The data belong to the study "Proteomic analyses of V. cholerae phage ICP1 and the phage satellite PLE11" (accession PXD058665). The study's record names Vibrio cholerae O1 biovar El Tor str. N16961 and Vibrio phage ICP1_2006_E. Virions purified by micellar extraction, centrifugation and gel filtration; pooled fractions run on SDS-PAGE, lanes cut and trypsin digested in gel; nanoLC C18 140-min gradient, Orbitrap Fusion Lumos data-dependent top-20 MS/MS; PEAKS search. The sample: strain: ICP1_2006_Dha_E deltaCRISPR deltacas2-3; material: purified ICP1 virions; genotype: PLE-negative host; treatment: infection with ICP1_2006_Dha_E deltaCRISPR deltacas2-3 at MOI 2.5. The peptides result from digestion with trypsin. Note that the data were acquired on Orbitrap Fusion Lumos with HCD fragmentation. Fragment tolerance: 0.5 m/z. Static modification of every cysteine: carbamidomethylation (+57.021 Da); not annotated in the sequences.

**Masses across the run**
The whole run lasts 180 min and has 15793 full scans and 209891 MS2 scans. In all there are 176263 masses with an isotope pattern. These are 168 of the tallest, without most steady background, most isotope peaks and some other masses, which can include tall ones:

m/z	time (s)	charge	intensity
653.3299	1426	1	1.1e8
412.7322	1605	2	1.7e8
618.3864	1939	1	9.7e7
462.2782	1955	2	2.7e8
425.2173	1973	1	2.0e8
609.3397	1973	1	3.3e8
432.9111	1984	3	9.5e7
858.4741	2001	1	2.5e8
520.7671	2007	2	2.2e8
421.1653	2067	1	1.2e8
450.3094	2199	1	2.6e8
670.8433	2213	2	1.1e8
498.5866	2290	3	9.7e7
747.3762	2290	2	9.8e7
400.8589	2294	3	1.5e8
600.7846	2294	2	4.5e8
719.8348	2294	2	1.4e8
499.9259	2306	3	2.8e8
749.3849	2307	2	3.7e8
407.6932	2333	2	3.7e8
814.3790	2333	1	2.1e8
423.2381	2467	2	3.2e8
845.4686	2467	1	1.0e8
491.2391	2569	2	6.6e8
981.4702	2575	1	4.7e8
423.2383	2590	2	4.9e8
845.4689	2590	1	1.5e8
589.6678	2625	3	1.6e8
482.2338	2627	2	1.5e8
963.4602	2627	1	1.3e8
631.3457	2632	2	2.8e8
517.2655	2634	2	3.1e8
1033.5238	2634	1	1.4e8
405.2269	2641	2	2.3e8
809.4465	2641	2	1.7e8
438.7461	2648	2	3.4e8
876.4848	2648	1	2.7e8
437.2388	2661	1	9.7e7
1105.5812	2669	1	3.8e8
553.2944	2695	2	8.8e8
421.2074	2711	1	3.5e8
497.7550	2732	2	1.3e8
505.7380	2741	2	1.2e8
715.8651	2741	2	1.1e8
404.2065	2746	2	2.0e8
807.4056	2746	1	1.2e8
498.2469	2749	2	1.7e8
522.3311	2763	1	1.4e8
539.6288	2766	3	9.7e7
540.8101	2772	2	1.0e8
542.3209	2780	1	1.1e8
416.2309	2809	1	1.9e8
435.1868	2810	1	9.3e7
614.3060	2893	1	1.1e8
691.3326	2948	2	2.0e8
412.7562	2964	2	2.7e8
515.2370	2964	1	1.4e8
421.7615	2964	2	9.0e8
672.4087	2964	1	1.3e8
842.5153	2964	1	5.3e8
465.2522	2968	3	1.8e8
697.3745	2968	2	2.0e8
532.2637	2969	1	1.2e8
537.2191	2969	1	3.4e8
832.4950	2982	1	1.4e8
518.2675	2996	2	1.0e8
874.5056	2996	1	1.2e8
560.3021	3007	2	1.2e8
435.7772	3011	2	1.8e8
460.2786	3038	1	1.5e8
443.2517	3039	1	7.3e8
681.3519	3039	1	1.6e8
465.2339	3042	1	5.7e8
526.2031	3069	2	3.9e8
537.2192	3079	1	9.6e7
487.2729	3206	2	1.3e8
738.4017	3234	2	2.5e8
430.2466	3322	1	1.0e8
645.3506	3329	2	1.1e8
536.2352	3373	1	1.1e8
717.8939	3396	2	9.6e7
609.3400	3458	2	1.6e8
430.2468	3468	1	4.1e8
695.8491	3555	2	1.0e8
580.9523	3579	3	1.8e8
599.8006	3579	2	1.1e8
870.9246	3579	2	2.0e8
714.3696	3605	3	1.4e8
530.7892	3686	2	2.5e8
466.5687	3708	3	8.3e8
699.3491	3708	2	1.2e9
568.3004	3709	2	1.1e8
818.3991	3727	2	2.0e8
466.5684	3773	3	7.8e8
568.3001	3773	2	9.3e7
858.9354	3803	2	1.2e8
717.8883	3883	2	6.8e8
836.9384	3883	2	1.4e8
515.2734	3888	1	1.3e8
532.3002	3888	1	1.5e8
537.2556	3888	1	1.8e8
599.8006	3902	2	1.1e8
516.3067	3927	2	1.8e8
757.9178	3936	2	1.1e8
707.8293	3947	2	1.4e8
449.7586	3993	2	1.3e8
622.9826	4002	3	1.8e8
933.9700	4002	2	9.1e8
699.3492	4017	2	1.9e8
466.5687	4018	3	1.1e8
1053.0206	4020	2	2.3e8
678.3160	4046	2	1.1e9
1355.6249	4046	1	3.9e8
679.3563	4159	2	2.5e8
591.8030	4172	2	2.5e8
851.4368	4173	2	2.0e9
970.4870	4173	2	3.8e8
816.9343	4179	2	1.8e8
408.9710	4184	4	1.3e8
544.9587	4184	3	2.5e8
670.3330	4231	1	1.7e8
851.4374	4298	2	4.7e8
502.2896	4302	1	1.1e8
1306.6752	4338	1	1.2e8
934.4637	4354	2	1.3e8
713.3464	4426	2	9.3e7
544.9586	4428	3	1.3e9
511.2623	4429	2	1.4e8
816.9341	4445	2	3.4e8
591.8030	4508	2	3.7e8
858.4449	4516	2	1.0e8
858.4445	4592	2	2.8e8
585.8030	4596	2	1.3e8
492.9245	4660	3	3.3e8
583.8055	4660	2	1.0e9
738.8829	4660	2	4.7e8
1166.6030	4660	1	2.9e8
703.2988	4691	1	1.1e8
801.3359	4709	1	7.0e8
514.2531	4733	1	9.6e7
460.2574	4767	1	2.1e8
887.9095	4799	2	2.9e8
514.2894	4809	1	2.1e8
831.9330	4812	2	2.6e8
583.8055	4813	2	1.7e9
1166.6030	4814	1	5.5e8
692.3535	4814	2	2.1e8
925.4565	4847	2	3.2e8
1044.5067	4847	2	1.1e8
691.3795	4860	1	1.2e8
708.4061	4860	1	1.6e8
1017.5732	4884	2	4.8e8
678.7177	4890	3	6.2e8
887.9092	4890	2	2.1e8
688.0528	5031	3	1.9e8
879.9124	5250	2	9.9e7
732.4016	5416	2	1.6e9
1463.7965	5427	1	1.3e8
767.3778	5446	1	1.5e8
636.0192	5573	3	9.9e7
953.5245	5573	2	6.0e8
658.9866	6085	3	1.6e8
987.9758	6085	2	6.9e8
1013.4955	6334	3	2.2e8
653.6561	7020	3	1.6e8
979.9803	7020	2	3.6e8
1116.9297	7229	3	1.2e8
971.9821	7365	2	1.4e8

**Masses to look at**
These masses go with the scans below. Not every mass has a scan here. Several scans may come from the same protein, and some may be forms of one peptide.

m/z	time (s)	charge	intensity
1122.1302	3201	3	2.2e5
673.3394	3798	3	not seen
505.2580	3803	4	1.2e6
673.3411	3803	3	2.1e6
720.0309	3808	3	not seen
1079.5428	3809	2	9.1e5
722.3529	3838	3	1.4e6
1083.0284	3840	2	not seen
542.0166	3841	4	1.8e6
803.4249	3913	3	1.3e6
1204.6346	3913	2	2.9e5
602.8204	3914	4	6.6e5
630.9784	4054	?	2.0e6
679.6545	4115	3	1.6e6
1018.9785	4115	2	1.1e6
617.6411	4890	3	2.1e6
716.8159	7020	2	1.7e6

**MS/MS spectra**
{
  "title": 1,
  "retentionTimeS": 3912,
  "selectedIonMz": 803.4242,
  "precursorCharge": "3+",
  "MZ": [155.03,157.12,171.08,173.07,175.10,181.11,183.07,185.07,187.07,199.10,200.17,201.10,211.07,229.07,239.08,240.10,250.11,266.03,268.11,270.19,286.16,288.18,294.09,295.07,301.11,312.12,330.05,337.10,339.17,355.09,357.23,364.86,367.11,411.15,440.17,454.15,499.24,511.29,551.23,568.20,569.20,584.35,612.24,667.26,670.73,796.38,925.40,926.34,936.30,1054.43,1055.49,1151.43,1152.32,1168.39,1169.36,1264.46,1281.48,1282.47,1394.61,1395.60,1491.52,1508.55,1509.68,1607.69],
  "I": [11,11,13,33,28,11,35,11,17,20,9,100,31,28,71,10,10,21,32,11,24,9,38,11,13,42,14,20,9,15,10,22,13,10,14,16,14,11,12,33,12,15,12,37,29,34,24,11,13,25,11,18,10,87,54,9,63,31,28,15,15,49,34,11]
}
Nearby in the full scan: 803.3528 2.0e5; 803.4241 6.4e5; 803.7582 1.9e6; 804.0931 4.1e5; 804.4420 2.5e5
Peptide: EVTVSPTSVNLINEEEVGAHKR
Confidence: 0.99
Close rivals: nothing close
Fragment assignments: 175.10: y(1), 201.10: a(2), 211.07: b(2)-H2O, 229.07: b(2), 286.16: y(2)-NH3, 312.12: b(3)-H2O, 330.05: b(3), 411.15: b(4)-H2O, 440.17: y(3), 511.29: y(4), 551.23: y(5)-NH3, 568.20: y(5), 569.20: y(5) M+1, 667.26: y(6), 796.38: y(7), 925.40: y(8), 926.34: y(8) M+1, 1054.43: y(9), 1055.49: y(9) M+1, 1151.43: y(10)-NH3, 1152.32: y(10)-NH3 M+1, 1168.39: y(10), 1169.36: y(10) M+1, 1281.48: y(11), 1282.47: y(11) M+1, 1394.61: y(12), 1395.60: y(12) M+1, 1508.55: y(13), 1509.68: y(13) M+1, 1607.69: y(14)

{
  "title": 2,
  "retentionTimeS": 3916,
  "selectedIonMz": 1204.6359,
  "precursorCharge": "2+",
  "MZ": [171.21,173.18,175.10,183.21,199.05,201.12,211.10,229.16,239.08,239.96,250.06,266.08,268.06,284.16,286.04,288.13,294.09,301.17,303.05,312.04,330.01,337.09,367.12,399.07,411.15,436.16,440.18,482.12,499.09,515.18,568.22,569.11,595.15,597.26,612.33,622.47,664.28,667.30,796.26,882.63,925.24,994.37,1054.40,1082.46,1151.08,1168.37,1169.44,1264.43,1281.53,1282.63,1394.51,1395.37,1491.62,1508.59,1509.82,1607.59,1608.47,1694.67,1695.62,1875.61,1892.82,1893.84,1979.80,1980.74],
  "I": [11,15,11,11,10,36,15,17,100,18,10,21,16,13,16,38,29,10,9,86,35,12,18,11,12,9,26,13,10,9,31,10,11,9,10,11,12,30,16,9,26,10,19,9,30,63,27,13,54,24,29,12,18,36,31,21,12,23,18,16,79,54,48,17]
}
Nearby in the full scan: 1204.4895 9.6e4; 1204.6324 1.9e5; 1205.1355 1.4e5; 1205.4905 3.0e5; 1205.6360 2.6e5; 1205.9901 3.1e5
Same neutral mass as scan 1, in a different charge state and at about the same time. Shared peaks include scan 1's y(7), y(8), y(9), y(10), y(11), y(12), y(13) and y(14).
Peptide: EVTVSPTSVNLINEEEVGAHKR
Confidence: 0.99
Close rivals: nothing close
Fragment assignments: 175.10: y(1), 201.12: a(2), 286.04: y(2)-NH3, 303.05: y(2), 312.04: b(3)-H2O, 330.01: b(3), 411.15: b(4)-H2O, 440.18: y(3), 568.22: y(5), 569.11: y(5) M+1, 595.15: b(6)-H2O, 667.30: y(6), 796.26: y(7), 925.24: y(8), 1054.40: y(9), 1168.37: y(10), 1169.44: y(10) M+1, 1264.43: y(11)-NH3, 1281.53: y(11), 1282.63: y(11) M+1, 1394.51: y(12), 1395.37: y(12) M+1, 1491.62: y(13)-NH3, 1508.59: y(13), 1607.59: y(14), 1608.47: y(14) M+1, 1694.67: y(15), 1695.62: y(15) M+1, 1892.82: y(17), 1893.84: y(17) M+1, 1979.80: y(18), 1980.74: y(18) M+1

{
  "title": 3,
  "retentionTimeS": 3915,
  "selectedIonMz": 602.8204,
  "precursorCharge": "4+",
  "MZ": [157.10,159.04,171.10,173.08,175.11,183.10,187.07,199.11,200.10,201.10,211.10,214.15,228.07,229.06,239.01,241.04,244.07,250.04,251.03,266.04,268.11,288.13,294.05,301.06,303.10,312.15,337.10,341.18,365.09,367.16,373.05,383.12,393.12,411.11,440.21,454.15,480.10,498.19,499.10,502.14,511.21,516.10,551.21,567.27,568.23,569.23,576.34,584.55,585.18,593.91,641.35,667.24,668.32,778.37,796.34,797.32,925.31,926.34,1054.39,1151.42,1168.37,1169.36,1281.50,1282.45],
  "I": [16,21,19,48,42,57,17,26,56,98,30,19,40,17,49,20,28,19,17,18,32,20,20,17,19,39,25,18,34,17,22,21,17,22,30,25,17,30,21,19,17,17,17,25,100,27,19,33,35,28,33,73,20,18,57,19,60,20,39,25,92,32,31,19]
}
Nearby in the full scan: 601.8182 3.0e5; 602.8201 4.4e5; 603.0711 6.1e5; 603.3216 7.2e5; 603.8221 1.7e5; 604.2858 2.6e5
Same neutral mass as scan 1, at another charge and at about the same time. The peaks in common include scan 1's y(4), y(5), y(6), y(7), y(8), y(9), y(10) and y(11).
Peptide: EVTVSPTSVNLINEEEVGAHKR
Confidence: 0.99
Close rivals: nothing close
Fragment assignments: 175.11: y(1), 201.10: a(2), 303.10: y(2), 411.11: b(4)-H2O, 440.21: y(3), 511.21: y(4), 516.10: b(5), 551.21: y(5)-NH3, 568.23: y(5), 569.23: y(5) M+1, 585.18: a(6) or y(10)++, 641.35: y(11)++, 667.24: y(6), 668.32: y(6) M+1, 778.37: y(7)-H2O, 796.34: y(7), 797.32: y(7) M+1, 925.31: y(8), 926.34: y(8) M+1, 1054.39: y(9), 1151.42: y(10)-NH3, 1168.37: y(10), 1169.36: y(10) M+1, 1281.50: y(11), 1282.45: y(11) M+1

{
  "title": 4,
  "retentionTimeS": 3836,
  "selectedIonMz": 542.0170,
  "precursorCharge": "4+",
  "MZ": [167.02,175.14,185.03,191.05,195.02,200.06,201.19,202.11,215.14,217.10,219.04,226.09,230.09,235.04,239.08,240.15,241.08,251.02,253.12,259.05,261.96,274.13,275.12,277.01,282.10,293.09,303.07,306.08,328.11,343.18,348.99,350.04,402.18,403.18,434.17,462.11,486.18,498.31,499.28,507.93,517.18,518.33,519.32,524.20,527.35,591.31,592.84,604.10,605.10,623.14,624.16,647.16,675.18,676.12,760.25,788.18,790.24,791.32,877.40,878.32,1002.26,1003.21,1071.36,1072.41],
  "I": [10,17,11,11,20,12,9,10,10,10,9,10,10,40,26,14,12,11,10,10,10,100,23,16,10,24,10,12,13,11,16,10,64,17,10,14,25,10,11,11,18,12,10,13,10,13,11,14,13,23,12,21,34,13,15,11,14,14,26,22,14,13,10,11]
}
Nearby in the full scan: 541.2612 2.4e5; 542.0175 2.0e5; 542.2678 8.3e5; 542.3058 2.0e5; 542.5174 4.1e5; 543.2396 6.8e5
Peptide: M(+15.99)SNIEEFVQGHSSSVDVRK
Confidence: 0.99
Close rivals: nothing close
Fragment assignments: 235.04: b(2), 259.05: y(4)++, 303.07: y(2), 348.99: b(3), 402.18: y(3), 403.18: y(3) M+1, 462.11: b(4), 507.93: y(9)++, 517.18: y(4), 790.24: y(7), 877.40: y(8)

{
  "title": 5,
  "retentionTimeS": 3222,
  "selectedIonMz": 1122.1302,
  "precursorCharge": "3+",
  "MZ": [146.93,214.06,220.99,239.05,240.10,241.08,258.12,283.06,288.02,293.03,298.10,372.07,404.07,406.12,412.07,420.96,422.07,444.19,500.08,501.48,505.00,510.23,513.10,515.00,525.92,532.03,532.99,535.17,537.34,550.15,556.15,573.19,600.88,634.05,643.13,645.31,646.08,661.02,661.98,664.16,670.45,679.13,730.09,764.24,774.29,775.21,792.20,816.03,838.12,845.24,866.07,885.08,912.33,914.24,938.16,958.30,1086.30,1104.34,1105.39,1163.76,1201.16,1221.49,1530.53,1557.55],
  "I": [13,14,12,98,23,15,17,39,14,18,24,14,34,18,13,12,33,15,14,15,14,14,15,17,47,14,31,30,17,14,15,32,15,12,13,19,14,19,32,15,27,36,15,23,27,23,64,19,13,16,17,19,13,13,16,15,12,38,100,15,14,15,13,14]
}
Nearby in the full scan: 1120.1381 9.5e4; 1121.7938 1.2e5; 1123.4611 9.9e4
Peptide: no confident match

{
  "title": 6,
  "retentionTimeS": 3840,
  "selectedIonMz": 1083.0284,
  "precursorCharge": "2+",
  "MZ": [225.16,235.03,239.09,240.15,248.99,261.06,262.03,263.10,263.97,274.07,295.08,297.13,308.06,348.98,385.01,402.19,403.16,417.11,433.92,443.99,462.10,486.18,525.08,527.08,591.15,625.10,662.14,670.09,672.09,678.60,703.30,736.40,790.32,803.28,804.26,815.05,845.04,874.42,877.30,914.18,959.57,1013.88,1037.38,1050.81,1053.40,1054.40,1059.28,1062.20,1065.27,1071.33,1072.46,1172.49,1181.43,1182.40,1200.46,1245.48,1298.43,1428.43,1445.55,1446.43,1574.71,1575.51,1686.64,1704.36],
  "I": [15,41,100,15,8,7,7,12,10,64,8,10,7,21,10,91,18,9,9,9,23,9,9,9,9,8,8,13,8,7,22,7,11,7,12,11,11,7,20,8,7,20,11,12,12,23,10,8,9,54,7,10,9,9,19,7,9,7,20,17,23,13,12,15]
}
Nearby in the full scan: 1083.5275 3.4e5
Same neutral mass as scan 4, at another charge and at about the same time. Recurring here: scan 4's b(2), b(3), b(4), y(3), y(7) and y(8).
Peptide: M(+15.99)SNIEEFVQGHSSSVDVRK
Confidence: 0.99
Close rivals: nothing close
Fragment assignments: 235.03: b(2), 348.98: b(3), 402.19: y(3), 403.16: y(3) M+1, 443.99: b(4)-H2O, 462.10: b(4), 591.15: b(5), 703.30: y(6), 790.32: y(7), 877.30: y(8), 1053.40: y(10)-H2O, 1054.40: y(10)-NH3, 1071.33: y(10), 1072.46: y(10) M+1, 1181.43: y(11)-H2O, 1182.40: y(11)-NH3, 1445.55: b(13)-NH3 or y(13), 1574.71: y(14), 1686.64: y(15)-NH3

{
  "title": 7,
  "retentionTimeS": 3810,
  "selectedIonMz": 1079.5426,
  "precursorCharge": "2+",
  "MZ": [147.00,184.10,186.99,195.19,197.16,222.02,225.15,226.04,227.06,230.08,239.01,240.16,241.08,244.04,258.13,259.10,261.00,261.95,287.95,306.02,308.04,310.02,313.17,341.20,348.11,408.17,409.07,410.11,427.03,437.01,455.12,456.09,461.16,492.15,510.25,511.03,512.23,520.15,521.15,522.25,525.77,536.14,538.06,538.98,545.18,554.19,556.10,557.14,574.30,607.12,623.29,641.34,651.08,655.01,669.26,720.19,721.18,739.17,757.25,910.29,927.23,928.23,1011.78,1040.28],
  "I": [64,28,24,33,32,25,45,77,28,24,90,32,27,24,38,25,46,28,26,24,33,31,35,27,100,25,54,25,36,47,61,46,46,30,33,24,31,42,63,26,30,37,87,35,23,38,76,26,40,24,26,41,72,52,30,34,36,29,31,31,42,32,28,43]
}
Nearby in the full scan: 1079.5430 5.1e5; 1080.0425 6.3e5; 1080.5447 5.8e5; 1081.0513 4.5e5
Peptide: ETSHTLSGNLGETQEIISNK
Confidence: 0.99
Close rivals: nothing close
Fragment assignments: 147.00: y(1), 244.04: y(2)-NH3, 261.00: y(2), 348.11: y(3), 455.12: b(4), 461.16: y(4), 556.10: b(5), 557.14: b(5) M+1, 574.30: y(5), 669.26: b(6), 910.29: b(9)-NH3, 927.23: b(9)

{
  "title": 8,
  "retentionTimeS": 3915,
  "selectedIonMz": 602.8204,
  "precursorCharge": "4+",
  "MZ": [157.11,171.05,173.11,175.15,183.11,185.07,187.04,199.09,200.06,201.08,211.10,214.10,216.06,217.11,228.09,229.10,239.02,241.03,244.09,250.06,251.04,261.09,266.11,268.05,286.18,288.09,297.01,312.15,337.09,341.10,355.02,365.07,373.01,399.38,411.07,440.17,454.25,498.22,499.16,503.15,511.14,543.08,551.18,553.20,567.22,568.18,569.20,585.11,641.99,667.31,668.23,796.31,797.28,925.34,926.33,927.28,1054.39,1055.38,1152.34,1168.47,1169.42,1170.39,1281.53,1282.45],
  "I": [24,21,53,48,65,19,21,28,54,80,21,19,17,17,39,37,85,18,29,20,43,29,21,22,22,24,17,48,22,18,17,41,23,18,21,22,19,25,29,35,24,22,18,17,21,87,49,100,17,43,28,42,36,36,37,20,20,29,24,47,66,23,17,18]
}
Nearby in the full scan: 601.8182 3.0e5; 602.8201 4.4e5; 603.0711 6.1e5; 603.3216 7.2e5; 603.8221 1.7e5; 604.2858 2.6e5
Same precursor as scan 3 and at about the same time. The peaks in common include scan 3's y(4), y(5), y(6), y(7), y(8), y(9), y(10) and y(11).
Peptide: EVTVSPTSVNLINEEEVGAHKR
Confidence: 0.99
Close rivals: nothing close
Fragment assignments: 157.11: y(1)-H2O, 175.15: y(1), 201.08: a(2), 211.10: b(2)-H2O, 286.18: y(2)-NH3, 312.15: b(3)-H2O, 411.07: b(4)-H2O, 440.17: y(3), 498.22: b(5)-H2O, 511.14: y(4), 551.18: y(5)-NH3, 568.18: y(5), 667.31: y(6), 796.31: y(7), 925.34: y(8), 1054.39: y(9), 1168.47: y(10), 1281.53: y(11)

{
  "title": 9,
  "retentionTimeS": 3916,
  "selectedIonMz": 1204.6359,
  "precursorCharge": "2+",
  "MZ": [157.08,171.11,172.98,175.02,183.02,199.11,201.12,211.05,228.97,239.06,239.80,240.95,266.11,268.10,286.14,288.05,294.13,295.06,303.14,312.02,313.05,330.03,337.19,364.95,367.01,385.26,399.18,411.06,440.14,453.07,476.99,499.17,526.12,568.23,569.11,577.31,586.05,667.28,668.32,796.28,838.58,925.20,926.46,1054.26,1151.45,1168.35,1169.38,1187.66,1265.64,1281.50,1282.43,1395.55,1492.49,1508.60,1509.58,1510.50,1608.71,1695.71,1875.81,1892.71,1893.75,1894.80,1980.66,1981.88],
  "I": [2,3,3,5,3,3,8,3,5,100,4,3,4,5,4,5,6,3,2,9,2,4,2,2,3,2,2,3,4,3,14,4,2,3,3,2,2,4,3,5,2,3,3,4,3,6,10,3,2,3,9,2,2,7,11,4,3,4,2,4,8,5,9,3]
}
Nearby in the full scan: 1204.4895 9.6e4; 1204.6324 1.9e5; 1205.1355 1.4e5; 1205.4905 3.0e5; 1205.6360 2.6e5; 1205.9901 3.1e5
Same precursor as scan 2 and at about the same time. Shared peaks include scan 2's y(6), y(7), y(8), y(9), y(10), y(11), y(13) and y(17).
Peptide: EVTVSPTSVNLINEEEVGAHKR
Confidence: 0.99
Close rivals: nothing close
Fragment assignments: 175.02: y(1), 201.12: a(2), 211.05: b(2)-H2O, 228.97: b(2), 286.14: y(2)-NH3, 303.14: y(2), 312.02: b(3)-H2O, 330.03: b(3), 411.06: b(4)-H2O, 440.14: y(3), 568.23: y(5), 667.28: y(6), 796.28: y(7), 925.20: y(8), 1054.26: y(9), 1151.45: y(10)-NH3, 1168.35: y(10), 1281.50: y(11), 1508.60: y(13), 1875.81: y(17)-NH3, 1892.71: y(17)

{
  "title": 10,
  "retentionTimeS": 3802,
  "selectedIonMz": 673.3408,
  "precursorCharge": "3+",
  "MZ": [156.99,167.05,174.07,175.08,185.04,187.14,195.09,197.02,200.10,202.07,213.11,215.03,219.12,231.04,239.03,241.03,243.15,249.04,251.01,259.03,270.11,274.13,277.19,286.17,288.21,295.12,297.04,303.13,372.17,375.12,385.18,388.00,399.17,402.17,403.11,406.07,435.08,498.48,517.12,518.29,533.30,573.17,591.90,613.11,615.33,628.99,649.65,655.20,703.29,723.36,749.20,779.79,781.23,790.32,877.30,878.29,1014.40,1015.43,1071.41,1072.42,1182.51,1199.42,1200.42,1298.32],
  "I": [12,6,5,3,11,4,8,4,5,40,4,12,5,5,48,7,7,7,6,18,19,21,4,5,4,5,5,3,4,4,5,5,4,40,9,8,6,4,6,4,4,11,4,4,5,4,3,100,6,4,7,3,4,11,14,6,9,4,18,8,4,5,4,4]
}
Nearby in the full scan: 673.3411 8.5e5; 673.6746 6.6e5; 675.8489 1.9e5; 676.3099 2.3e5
Compared with scan 4, this peptide measures about 147.04 Da lighter. Recurring here: scan 4's y(2), y(3), y(4), y(4)++, y(7) and y(8). Moved by the same mass: scan 4's b(3) to 202.07 (b(2) here).
Peptide: SNIEEFVQGHSSSVDVRK
Confidence: 0.99
Close rivals: nothing close
Fragment assignments: 174.07: a(2), 185.04: b(2)-NH3, 202.07: b(2), 259.03: y(4)++, 286.17: y(2)-NH3, 297.04: b(3)-H2O, 303.13: y(2), 385.18: y(3)-NH3, 402.17: y(3), 403.11: y(3) M+1, 517.12: y(4), 573.17: b(5), 703.29: y(6), 723.36: y(13)++, 790.32: y(7), 877.30: y(8), 878.29: y(8) M+1, 1014.40: y(9), 1015.43: y(9) M+1, 1071.41: y(10), 1072.42: y(10) M+1, 1182.51: y(11)-NH3, 1199.42: y(11), 1200.42: y(11) M+1

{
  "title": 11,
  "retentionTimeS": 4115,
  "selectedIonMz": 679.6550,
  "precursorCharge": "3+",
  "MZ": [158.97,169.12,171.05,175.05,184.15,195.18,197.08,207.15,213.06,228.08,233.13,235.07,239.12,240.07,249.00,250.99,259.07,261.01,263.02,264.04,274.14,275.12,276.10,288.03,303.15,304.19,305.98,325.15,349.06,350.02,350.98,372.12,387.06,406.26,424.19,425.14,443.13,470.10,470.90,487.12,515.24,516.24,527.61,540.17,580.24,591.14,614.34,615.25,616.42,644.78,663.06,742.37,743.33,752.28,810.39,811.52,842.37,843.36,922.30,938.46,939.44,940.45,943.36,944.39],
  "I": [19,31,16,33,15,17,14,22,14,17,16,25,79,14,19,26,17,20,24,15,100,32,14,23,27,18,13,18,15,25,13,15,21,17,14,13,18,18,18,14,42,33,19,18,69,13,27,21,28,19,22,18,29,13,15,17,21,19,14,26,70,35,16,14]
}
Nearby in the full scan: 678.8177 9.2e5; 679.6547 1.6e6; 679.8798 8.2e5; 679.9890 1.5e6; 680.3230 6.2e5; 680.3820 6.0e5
Against scan 4, the neutral mass is about 128.10 Da lighter. Recurring here: that scan's b(2) and b(3). Moved by the same mass, divided by the ion's charge: scan 4's y(2) to 175.05 (y(1) here), y(3) to 274.14 (y(2) here), y(4)++ to 195.18 (y(3)++ here).
Peptide: M(+15.99)SNIEEFVQGHSSSVDVR
Confidence: 0.99
Close rivals: nothing close
Fragment assignments: 175.05: y(1), 195.18: y(3)++, 235.07: b(2), 274.14: y(2), 349.06: b(3), 372.12: y(3)-NH3, 591.14: b(5), 644.78: b(11)++, 943.36: y(9)

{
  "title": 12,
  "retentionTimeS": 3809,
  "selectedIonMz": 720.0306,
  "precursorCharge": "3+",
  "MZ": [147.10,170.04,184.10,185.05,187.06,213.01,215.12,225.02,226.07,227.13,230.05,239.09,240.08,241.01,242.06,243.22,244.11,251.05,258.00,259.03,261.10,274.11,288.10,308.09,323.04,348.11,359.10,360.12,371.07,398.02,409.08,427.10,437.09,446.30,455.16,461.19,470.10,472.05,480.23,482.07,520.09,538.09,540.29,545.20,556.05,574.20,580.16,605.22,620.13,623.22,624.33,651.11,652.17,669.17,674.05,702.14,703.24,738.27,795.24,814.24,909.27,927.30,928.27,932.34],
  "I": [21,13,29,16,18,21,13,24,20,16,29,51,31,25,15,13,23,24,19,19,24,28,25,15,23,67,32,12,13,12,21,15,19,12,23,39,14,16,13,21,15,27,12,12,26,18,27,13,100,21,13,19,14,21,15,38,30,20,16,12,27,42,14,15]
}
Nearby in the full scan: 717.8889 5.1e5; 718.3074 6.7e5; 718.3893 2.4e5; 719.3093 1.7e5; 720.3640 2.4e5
The same neutral mass as scan 7, in a different charge state and at about the same time. Recurring here: that scan's b(4), b(6), b(9), y(1), y(2), y(3), y(4) and y(5).
Peptide: ETSHTLSGNLGETQEIISNK
Confidence: 0.99
Close rivals: nothing close
Fragment assignments: 147.10: y(1), 213.01: b(2)-H2O, 244.11: y(2)-NH3, 261.10: y(2), 348.11: y(3), 427.10: a(4), 437.09: b(4)-H2O, 455.16: b(4), 461.19: y(4), 574.20: y(5), 669.17: b(6), 702.14: y(13)++, 738.27: b(7)-H2O, 927.30: b(9), 928.27: b(9) M+1, 932.34: y(8)

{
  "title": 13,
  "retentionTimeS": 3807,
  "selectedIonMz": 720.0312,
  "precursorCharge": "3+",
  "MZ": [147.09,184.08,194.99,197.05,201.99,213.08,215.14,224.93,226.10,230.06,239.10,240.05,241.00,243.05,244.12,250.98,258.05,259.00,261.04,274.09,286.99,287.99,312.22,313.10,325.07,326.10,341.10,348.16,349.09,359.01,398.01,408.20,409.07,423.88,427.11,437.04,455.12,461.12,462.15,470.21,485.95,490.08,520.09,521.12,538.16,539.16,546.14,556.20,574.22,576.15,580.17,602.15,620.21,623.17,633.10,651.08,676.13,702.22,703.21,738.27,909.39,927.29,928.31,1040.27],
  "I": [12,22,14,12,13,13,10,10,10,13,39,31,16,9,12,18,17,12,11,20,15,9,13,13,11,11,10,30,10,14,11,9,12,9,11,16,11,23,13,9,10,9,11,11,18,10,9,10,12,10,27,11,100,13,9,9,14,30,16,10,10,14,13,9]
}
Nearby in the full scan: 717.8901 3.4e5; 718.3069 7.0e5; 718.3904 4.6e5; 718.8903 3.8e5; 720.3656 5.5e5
The same neutral mass as scan 7, in a different charge state and at about the same time. The peaks in common include that scan's b(4), b(9), y(1), y(2), y(3), y(4) and y(5).
Peptide: ETSHTLSGNLGETQEIISNK
Confidence: 0.99
Close rivals: nothing close
Fragment assignments: 147.09: y(1), 243.05: y(2)-H2O, 261.04: y(2), 348.16: y(3), 437.04: b(4)-H2O, 455.12: b(4), 461.12: y(4), 538.16: b(5)-H2O, 556.20: b(5) or y(5)-H2O, 574.22: y(5), 738.27: b(7)-H2O, 909.39: b(9)-H2O, 927.29: b(9), 1040.27: b(10)

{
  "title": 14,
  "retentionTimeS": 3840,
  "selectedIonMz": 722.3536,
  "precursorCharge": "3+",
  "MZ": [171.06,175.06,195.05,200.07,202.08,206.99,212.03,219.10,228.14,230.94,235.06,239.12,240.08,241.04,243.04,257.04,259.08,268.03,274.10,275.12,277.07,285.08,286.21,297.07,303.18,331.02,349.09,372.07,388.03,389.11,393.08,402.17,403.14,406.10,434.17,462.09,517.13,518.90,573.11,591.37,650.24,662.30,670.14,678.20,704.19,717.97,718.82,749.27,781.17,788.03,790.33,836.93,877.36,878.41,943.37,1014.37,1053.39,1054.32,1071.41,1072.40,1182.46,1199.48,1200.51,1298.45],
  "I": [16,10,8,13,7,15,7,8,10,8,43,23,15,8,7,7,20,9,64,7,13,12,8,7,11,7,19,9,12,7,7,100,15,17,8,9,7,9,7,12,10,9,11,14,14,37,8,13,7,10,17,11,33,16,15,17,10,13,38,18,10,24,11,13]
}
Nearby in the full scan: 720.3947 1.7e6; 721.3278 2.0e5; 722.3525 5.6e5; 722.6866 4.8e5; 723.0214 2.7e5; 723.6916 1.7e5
The same neutral mass as scan 4, at another charge and at about the same time. Shared peaks include that scan's b(3), b(4), y(2), y(3), y(4), y(4)++, y(7) and y(8).
Peptide: M(+15.99)SNIEEFVQGHSSSVDVRK
Confidence: 0.99
Close rivals: nothing close
Fragment assignments: 175.06: b(3)++, 202.08: y(3)++, 206.99: a(2), 235.06: b(2), 259.08: y(4)++, 285.08: y(2)-H2O, 303.18: y(2), 331.02: b(3)-H2O, 349.09: b(3), 402.17: y(3), 403.14: y(3) M+1, 462.09: b(4), 517.13: y(4), 573.11: b(5)-H2O, 650.24: y(12)++, 788.03: y(14)++, 790.33: y(7), 877.36: y(8), 878.41: y(8) M+1, 1014.37: y(9), 1071.41: y(10), 1072.40: y(10) M+1, 1182.46: y(11)-NH3, 1199.48: y(11), 1200.51: y(11) M+1, 1298.45: y(12)

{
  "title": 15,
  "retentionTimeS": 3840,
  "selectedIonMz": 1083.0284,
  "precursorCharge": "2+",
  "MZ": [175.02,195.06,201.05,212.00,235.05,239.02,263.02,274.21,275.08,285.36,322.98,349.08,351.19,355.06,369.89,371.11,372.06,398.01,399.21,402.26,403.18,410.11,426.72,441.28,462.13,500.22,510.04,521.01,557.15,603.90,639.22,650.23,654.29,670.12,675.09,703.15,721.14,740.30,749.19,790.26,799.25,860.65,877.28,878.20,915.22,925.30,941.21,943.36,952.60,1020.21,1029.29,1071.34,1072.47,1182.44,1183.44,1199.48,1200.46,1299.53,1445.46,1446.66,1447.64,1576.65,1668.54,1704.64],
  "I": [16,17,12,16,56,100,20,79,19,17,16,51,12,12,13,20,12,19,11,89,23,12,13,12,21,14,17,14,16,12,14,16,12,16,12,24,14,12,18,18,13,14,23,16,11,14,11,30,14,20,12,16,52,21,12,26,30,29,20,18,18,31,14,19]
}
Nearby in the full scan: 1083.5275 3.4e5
Same precursor as scan 6 and at about the same time. The peaks in common include that scan's b(2), b(3), b(4), y(3), y(7), y(8) and y(10).
Peptide: M(+15.99)SNIEEFVQGHSSSVDVRK
Confidence: 0.99
Close rivals: nothing close
Fragment assignments: 235.05: b(2), 349.08: b(3), 402.26: y(3), 403.18: y(3) M+1, 462.13: b(4), 500.22: y(4)-NH3, 703.15: b(6)-NH3 or y(6), 790.26: y(7), 877.28: y(8), 878.20: y(8) M+1, 1071.34: y(10), 1182.44: y(11)-NH3, 1183.44: y(11)-NH3 M+1, 1199.48: y(11), 1445.46: b(13)-NH3 or y(13)

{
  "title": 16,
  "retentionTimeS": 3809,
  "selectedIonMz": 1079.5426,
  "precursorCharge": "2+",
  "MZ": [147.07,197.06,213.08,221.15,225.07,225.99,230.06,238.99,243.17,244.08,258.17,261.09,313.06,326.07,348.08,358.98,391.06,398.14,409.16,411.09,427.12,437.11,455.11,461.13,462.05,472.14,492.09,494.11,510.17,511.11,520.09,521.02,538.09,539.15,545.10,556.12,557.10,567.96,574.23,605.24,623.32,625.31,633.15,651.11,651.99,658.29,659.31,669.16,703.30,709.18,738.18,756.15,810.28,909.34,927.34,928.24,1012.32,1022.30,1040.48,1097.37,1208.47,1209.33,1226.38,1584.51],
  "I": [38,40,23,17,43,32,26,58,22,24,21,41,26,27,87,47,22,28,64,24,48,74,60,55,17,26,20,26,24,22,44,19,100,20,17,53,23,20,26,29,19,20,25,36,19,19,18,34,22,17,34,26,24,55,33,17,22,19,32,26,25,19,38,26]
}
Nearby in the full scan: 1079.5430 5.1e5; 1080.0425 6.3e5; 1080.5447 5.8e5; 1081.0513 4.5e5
The same precursor as scan 7 and at about the same time. Recurring here: that scan's b(5), b(6), b(9), y(1), y(2), y(3), y(4) and y(5).
Peptide: ETSHTLSGNLGETQEIISNK
Confidence: 0.99
Close rivals: nothing close
Fragment assignments: 147.07: y(1), 213.08: b(2)-H2O, 244.08: y(2)-NH3, 261.09: y(2), 348.08: y(3), 427.12: a(4), 437.11: b(4)-H2O, 455.11: b(4), 461.13: y(4), 462.05: y(4) M+1, 538.09: b(5)-H2O, 539.15: b(5)-H2O M+1, 556.12: b(5), 557.10: b(5) M+1, 574.23: y(5), 669.16: b(6), 703.30: y(6), 738.18: b(7)-H2O, 756.15: b(7), 909.34: b(9)-H2O, 927.34: b(9), 928.24: b(9) M+1, 1040.48: b(10), 1097.37: b(11), 1208.47: b(12)-H2O, 1209.33: b(12)-H2O M+1, 1226.38: b(12), 1584.51: b(15)

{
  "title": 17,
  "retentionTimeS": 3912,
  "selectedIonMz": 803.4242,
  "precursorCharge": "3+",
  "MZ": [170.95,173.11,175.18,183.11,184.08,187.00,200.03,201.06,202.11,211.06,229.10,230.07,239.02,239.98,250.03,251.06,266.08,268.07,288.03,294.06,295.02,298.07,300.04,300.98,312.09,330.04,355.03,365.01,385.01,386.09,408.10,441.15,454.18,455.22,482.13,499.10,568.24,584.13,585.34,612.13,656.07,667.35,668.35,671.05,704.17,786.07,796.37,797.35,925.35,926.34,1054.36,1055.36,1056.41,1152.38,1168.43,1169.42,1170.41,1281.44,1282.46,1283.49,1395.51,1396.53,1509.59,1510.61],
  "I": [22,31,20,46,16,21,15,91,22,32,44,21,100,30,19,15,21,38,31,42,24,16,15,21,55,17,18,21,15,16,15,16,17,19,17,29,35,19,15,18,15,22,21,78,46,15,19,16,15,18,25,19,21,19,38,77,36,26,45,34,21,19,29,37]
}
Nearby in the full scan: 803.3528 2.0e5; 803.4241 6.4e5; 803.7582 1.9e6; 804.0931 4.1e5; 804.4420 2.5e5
Same precursor as scan 1 and at about the same time. Shared peaks include that scan's y(1), y(5), y(6), y(7), y(8), y(9), y(10) and y(11).
Peptide: EVTVSPTSVNLINEEEVGAHKR
Confidence: 0.90
Close rivals: nothing close
Fragment assignments: 175.18: y(1), 201.06: a(2), 211.06: b(2)-H2O, 229.10: b(2), 312.09: b(3)-H2O, 330.04: b(3), 568.24: y(5), 667.35: y(6), 796.37: y(7), 925.35: y(8), 1054.36: y(9), 1055.36: y(9) M+1, 1168.43: y(10), 1281.44: y(11)

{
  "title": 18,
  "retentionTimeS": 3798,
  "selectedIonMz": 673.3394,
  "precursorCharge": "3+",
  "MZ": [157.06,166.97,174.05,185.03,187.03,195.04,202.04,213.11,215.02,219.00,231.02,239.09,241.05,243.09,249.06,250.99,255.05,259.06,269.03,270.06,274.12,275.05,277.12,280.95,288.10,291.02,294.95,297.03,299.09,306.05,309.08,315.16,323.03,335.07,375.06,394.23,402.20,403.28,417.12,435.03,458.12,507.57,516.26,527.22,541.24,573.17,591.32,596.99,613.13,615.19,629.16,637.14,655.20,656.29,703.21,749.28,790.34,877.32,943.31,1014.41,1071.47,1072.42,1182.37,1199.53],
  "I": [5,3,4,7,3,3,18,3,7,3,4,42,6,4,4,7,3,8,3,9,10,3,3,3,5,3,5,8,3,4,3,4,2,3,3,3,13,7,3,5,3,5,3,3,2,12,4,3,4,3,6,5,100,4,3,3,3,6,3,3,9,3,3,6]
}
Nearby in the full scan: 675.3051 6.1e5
Same precursor as scan 10 and at about the same time. Recurring here: scan 10's b(5), y(3), y(4)++, y(7), y(8), y(9), y(10) and y(11).
Peptide: SNIEEFVQGHSSSVDVRK
Confidence: 0.99
Close rivals: nothing close
Fragment assignments: 174.05: a(2), 185.03: b(2)-NH3, 202.04: b(2), 259.06: y(4)++, 315.16: b(3), 402.20: y(3), 573.17: b(5), 790.34: y(7), 877.32: y(8), 1014.41: y(9), 1071.47: y(10), 1072.42: y(10) M+1, 1199.53: y(11)

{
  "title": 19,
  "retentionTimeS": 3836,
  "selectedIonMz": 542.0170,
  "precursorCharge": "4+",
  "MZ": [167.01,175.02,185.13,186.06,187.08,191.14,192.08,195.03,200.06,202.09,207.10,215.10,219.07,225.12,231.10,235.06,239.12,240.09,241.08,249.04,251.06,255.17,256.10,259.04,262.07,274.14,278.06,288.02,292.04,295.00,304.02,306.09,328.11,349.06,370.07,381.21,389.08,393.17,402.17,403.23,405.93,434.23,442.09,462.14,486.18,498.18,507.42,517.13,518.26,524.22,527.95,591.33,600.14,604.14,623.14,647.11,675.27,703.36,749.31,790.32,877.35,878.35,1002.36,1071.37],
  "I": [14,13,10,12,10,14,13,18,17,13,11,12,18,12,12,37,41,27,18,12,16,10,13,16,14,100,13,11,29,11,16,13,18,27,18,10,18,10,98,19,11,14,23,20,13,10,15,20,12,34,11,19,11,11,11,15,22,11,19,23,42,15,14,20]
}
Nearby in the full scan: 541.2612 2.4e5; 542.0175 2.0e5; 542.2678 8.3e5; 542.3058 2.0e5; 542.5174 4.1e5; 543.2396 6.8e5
Same precursor as scan 4 and at about the same time. Shared peaks include that scan's b(2), b(3), b(4), y(3), y(4), y(4)++, y(7) and y(8).
Peptide: M(+15.99)SNIEEFVQGHSSSVDVRK
Confidence: 0.99
Close rivals: nothing close
Fragment assignments: 235.06: b(2), 259.04: y(4)++, 349.06: b(3), 402.17: y(3), 403.23: y(3) M+1, 462.14: b(4), 517.13: y(4), 600.14: y(11)++, 703.36: y(6), 790.32: y(7), 877.35: y(8), 878.35: y(8) M+1, 1071.37: y(10)

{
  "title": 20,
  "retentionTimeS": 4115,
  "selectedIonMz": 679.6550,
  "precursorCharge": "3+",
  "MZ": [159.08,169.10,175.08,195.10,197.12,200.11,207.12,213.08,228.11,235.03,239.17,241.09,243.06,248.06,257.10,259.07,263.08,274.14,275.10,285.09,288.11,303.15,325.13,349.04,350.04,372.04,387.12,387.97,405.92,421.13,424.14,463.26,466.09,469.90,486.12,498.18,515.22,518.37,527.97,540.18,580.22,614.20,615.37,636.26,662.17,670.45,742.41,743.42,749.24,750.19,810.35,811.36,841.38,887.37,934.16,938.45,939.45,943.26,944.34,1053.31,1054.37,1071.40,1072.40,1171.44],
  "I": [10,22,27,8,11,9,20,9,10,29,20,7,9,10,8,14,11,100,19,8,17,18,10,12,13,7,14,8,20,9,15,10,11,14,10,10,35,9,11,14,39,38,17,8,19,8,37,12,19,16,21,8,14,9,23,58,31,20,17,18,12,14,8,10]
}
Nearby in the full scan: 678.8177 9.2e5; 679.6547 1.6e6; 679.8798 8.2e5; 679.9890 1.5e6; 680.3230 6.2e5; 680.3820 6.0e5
Same precursor as scan 11 and at about the same time. Shared peaks include scan 11's b(2), b(3), y(1), y(2), y(3)++ and y(9).
Peptide: M(+15.99)SNIEEFVQGHSSSVDVR
Confidence: 0.99
Close rivals: nothing close
Fragment assignments: 175.08: y(1), 195.10: y(3)++, 235.03: b(2), 257.10: y(2)-NH3, 274.14: y(2), 288.11: y(5)++, 349.04: b(3), 372.04: y(3)-NH3, 463.26: y(9)-H2O++, 662.17: y(6), 749.24: y(7), 943.26: y(9), 1071.40: y(10), 1072.40: y(10) M+1

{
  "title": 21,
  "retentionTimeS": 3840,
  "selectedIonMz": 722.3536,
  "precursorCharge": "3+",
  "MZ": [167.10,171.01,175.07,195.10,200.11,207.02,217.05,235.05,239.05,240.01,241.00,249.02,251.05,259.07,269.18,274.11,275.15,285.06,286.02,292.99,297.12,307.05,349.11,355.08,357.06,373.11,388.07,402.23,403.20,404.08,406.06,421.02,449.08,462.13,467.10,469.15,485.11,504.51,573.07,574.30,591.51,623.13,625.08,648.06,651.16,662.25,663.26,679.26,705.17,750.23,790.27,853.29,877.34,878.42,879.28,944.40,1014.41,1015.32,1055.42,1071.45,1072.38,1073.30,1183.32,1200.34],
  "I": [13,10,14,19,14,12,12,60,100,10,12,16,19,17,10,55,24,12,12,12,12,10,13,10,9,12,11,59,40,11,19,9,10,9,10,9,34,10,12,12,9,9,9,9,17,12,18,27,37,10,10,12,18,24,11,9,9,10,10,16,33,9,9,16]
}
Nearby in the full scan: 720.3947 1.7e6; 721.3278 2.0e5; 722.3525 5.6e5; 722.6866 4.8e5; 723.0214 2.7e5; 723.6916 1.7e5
The same precursor as scan 14 and at about the same time. Recurring here: scan 14's b(3), b(4), y(3), y(4)++, y(7), y(8), y(9) and y(10).
Peptide: M(+15.99)SNIEEFVQGHSSSVDVRK
Confidence: 0.99
Close rivals: nothing close
Fragment assignments: 207.02: a(2), 217.05: b(2)-H2O, 235.05: b(2), 259.07: y(4)++, 349.11: b(3), 402.23: y(3), 462.13: b(4), 679.26: b(12)-H2O++, 790.27: y(7), 877.34: y(8), 1014.41: y(9), 1071.45: y(10)

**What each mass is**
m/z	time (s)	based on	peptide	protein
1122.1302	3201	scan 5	not assigned	-
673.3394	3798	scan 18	SNIEEFVQGHSSSVDVRK	ORF94
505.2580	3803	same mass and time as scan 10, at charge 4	SNIEEFVQGHSSSVDVRK	ORF94
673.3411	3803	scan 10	SNIEEFVQGHSSSVDVRK	ORF94
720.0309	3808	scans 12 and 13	ETSHTLSGNLGETQEIISNK	ORF94
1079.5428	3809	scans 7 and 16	ETSHTLSGNLGETQEIISNK	ORF94
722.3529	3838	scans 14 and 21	M(+15.99)SNIEEFVQGHSSSVDVRK	ORF94
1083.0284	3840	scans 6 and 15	M(+15.99)SNIEEFVQGHSSSVDVRK	ORF94
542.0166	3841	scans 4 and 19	M(+15.99)SNIEEFVQGHSSSVDVRK	ORF94
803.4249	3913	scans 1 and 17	EVTVSPTSVNLINEEEVGAHKR	ORF94
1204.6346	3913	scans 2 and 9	EVTVSPTSVNLINEEEVGAHKR	ORF94
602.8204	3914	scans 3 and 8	EVTVSPTSVNLINEEEVGAHKR	ORF94
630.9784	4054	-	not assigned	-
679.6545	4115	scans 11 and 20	M(+15.99)SNIEEFVQGHSSSVDVR	ORF94
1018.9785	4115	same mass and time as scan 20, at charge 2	M(+15.99)SNIEEFVQGHSSSVDVR	ORF94
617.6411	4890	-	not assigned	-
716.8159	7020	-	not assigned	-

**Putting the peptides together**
- Scans 1, 2, 3, 4, 6, 7, 8, 9, 10, 11, 12, 13, 14, 15, 16, 17, 18, 19, 20 and 21: 5 peptides of Uncharacterized protein ORF94 (ORF94, F1D1B6, Vibrio phage ICP1). These scans cover residues 1-61 of its 112 residues.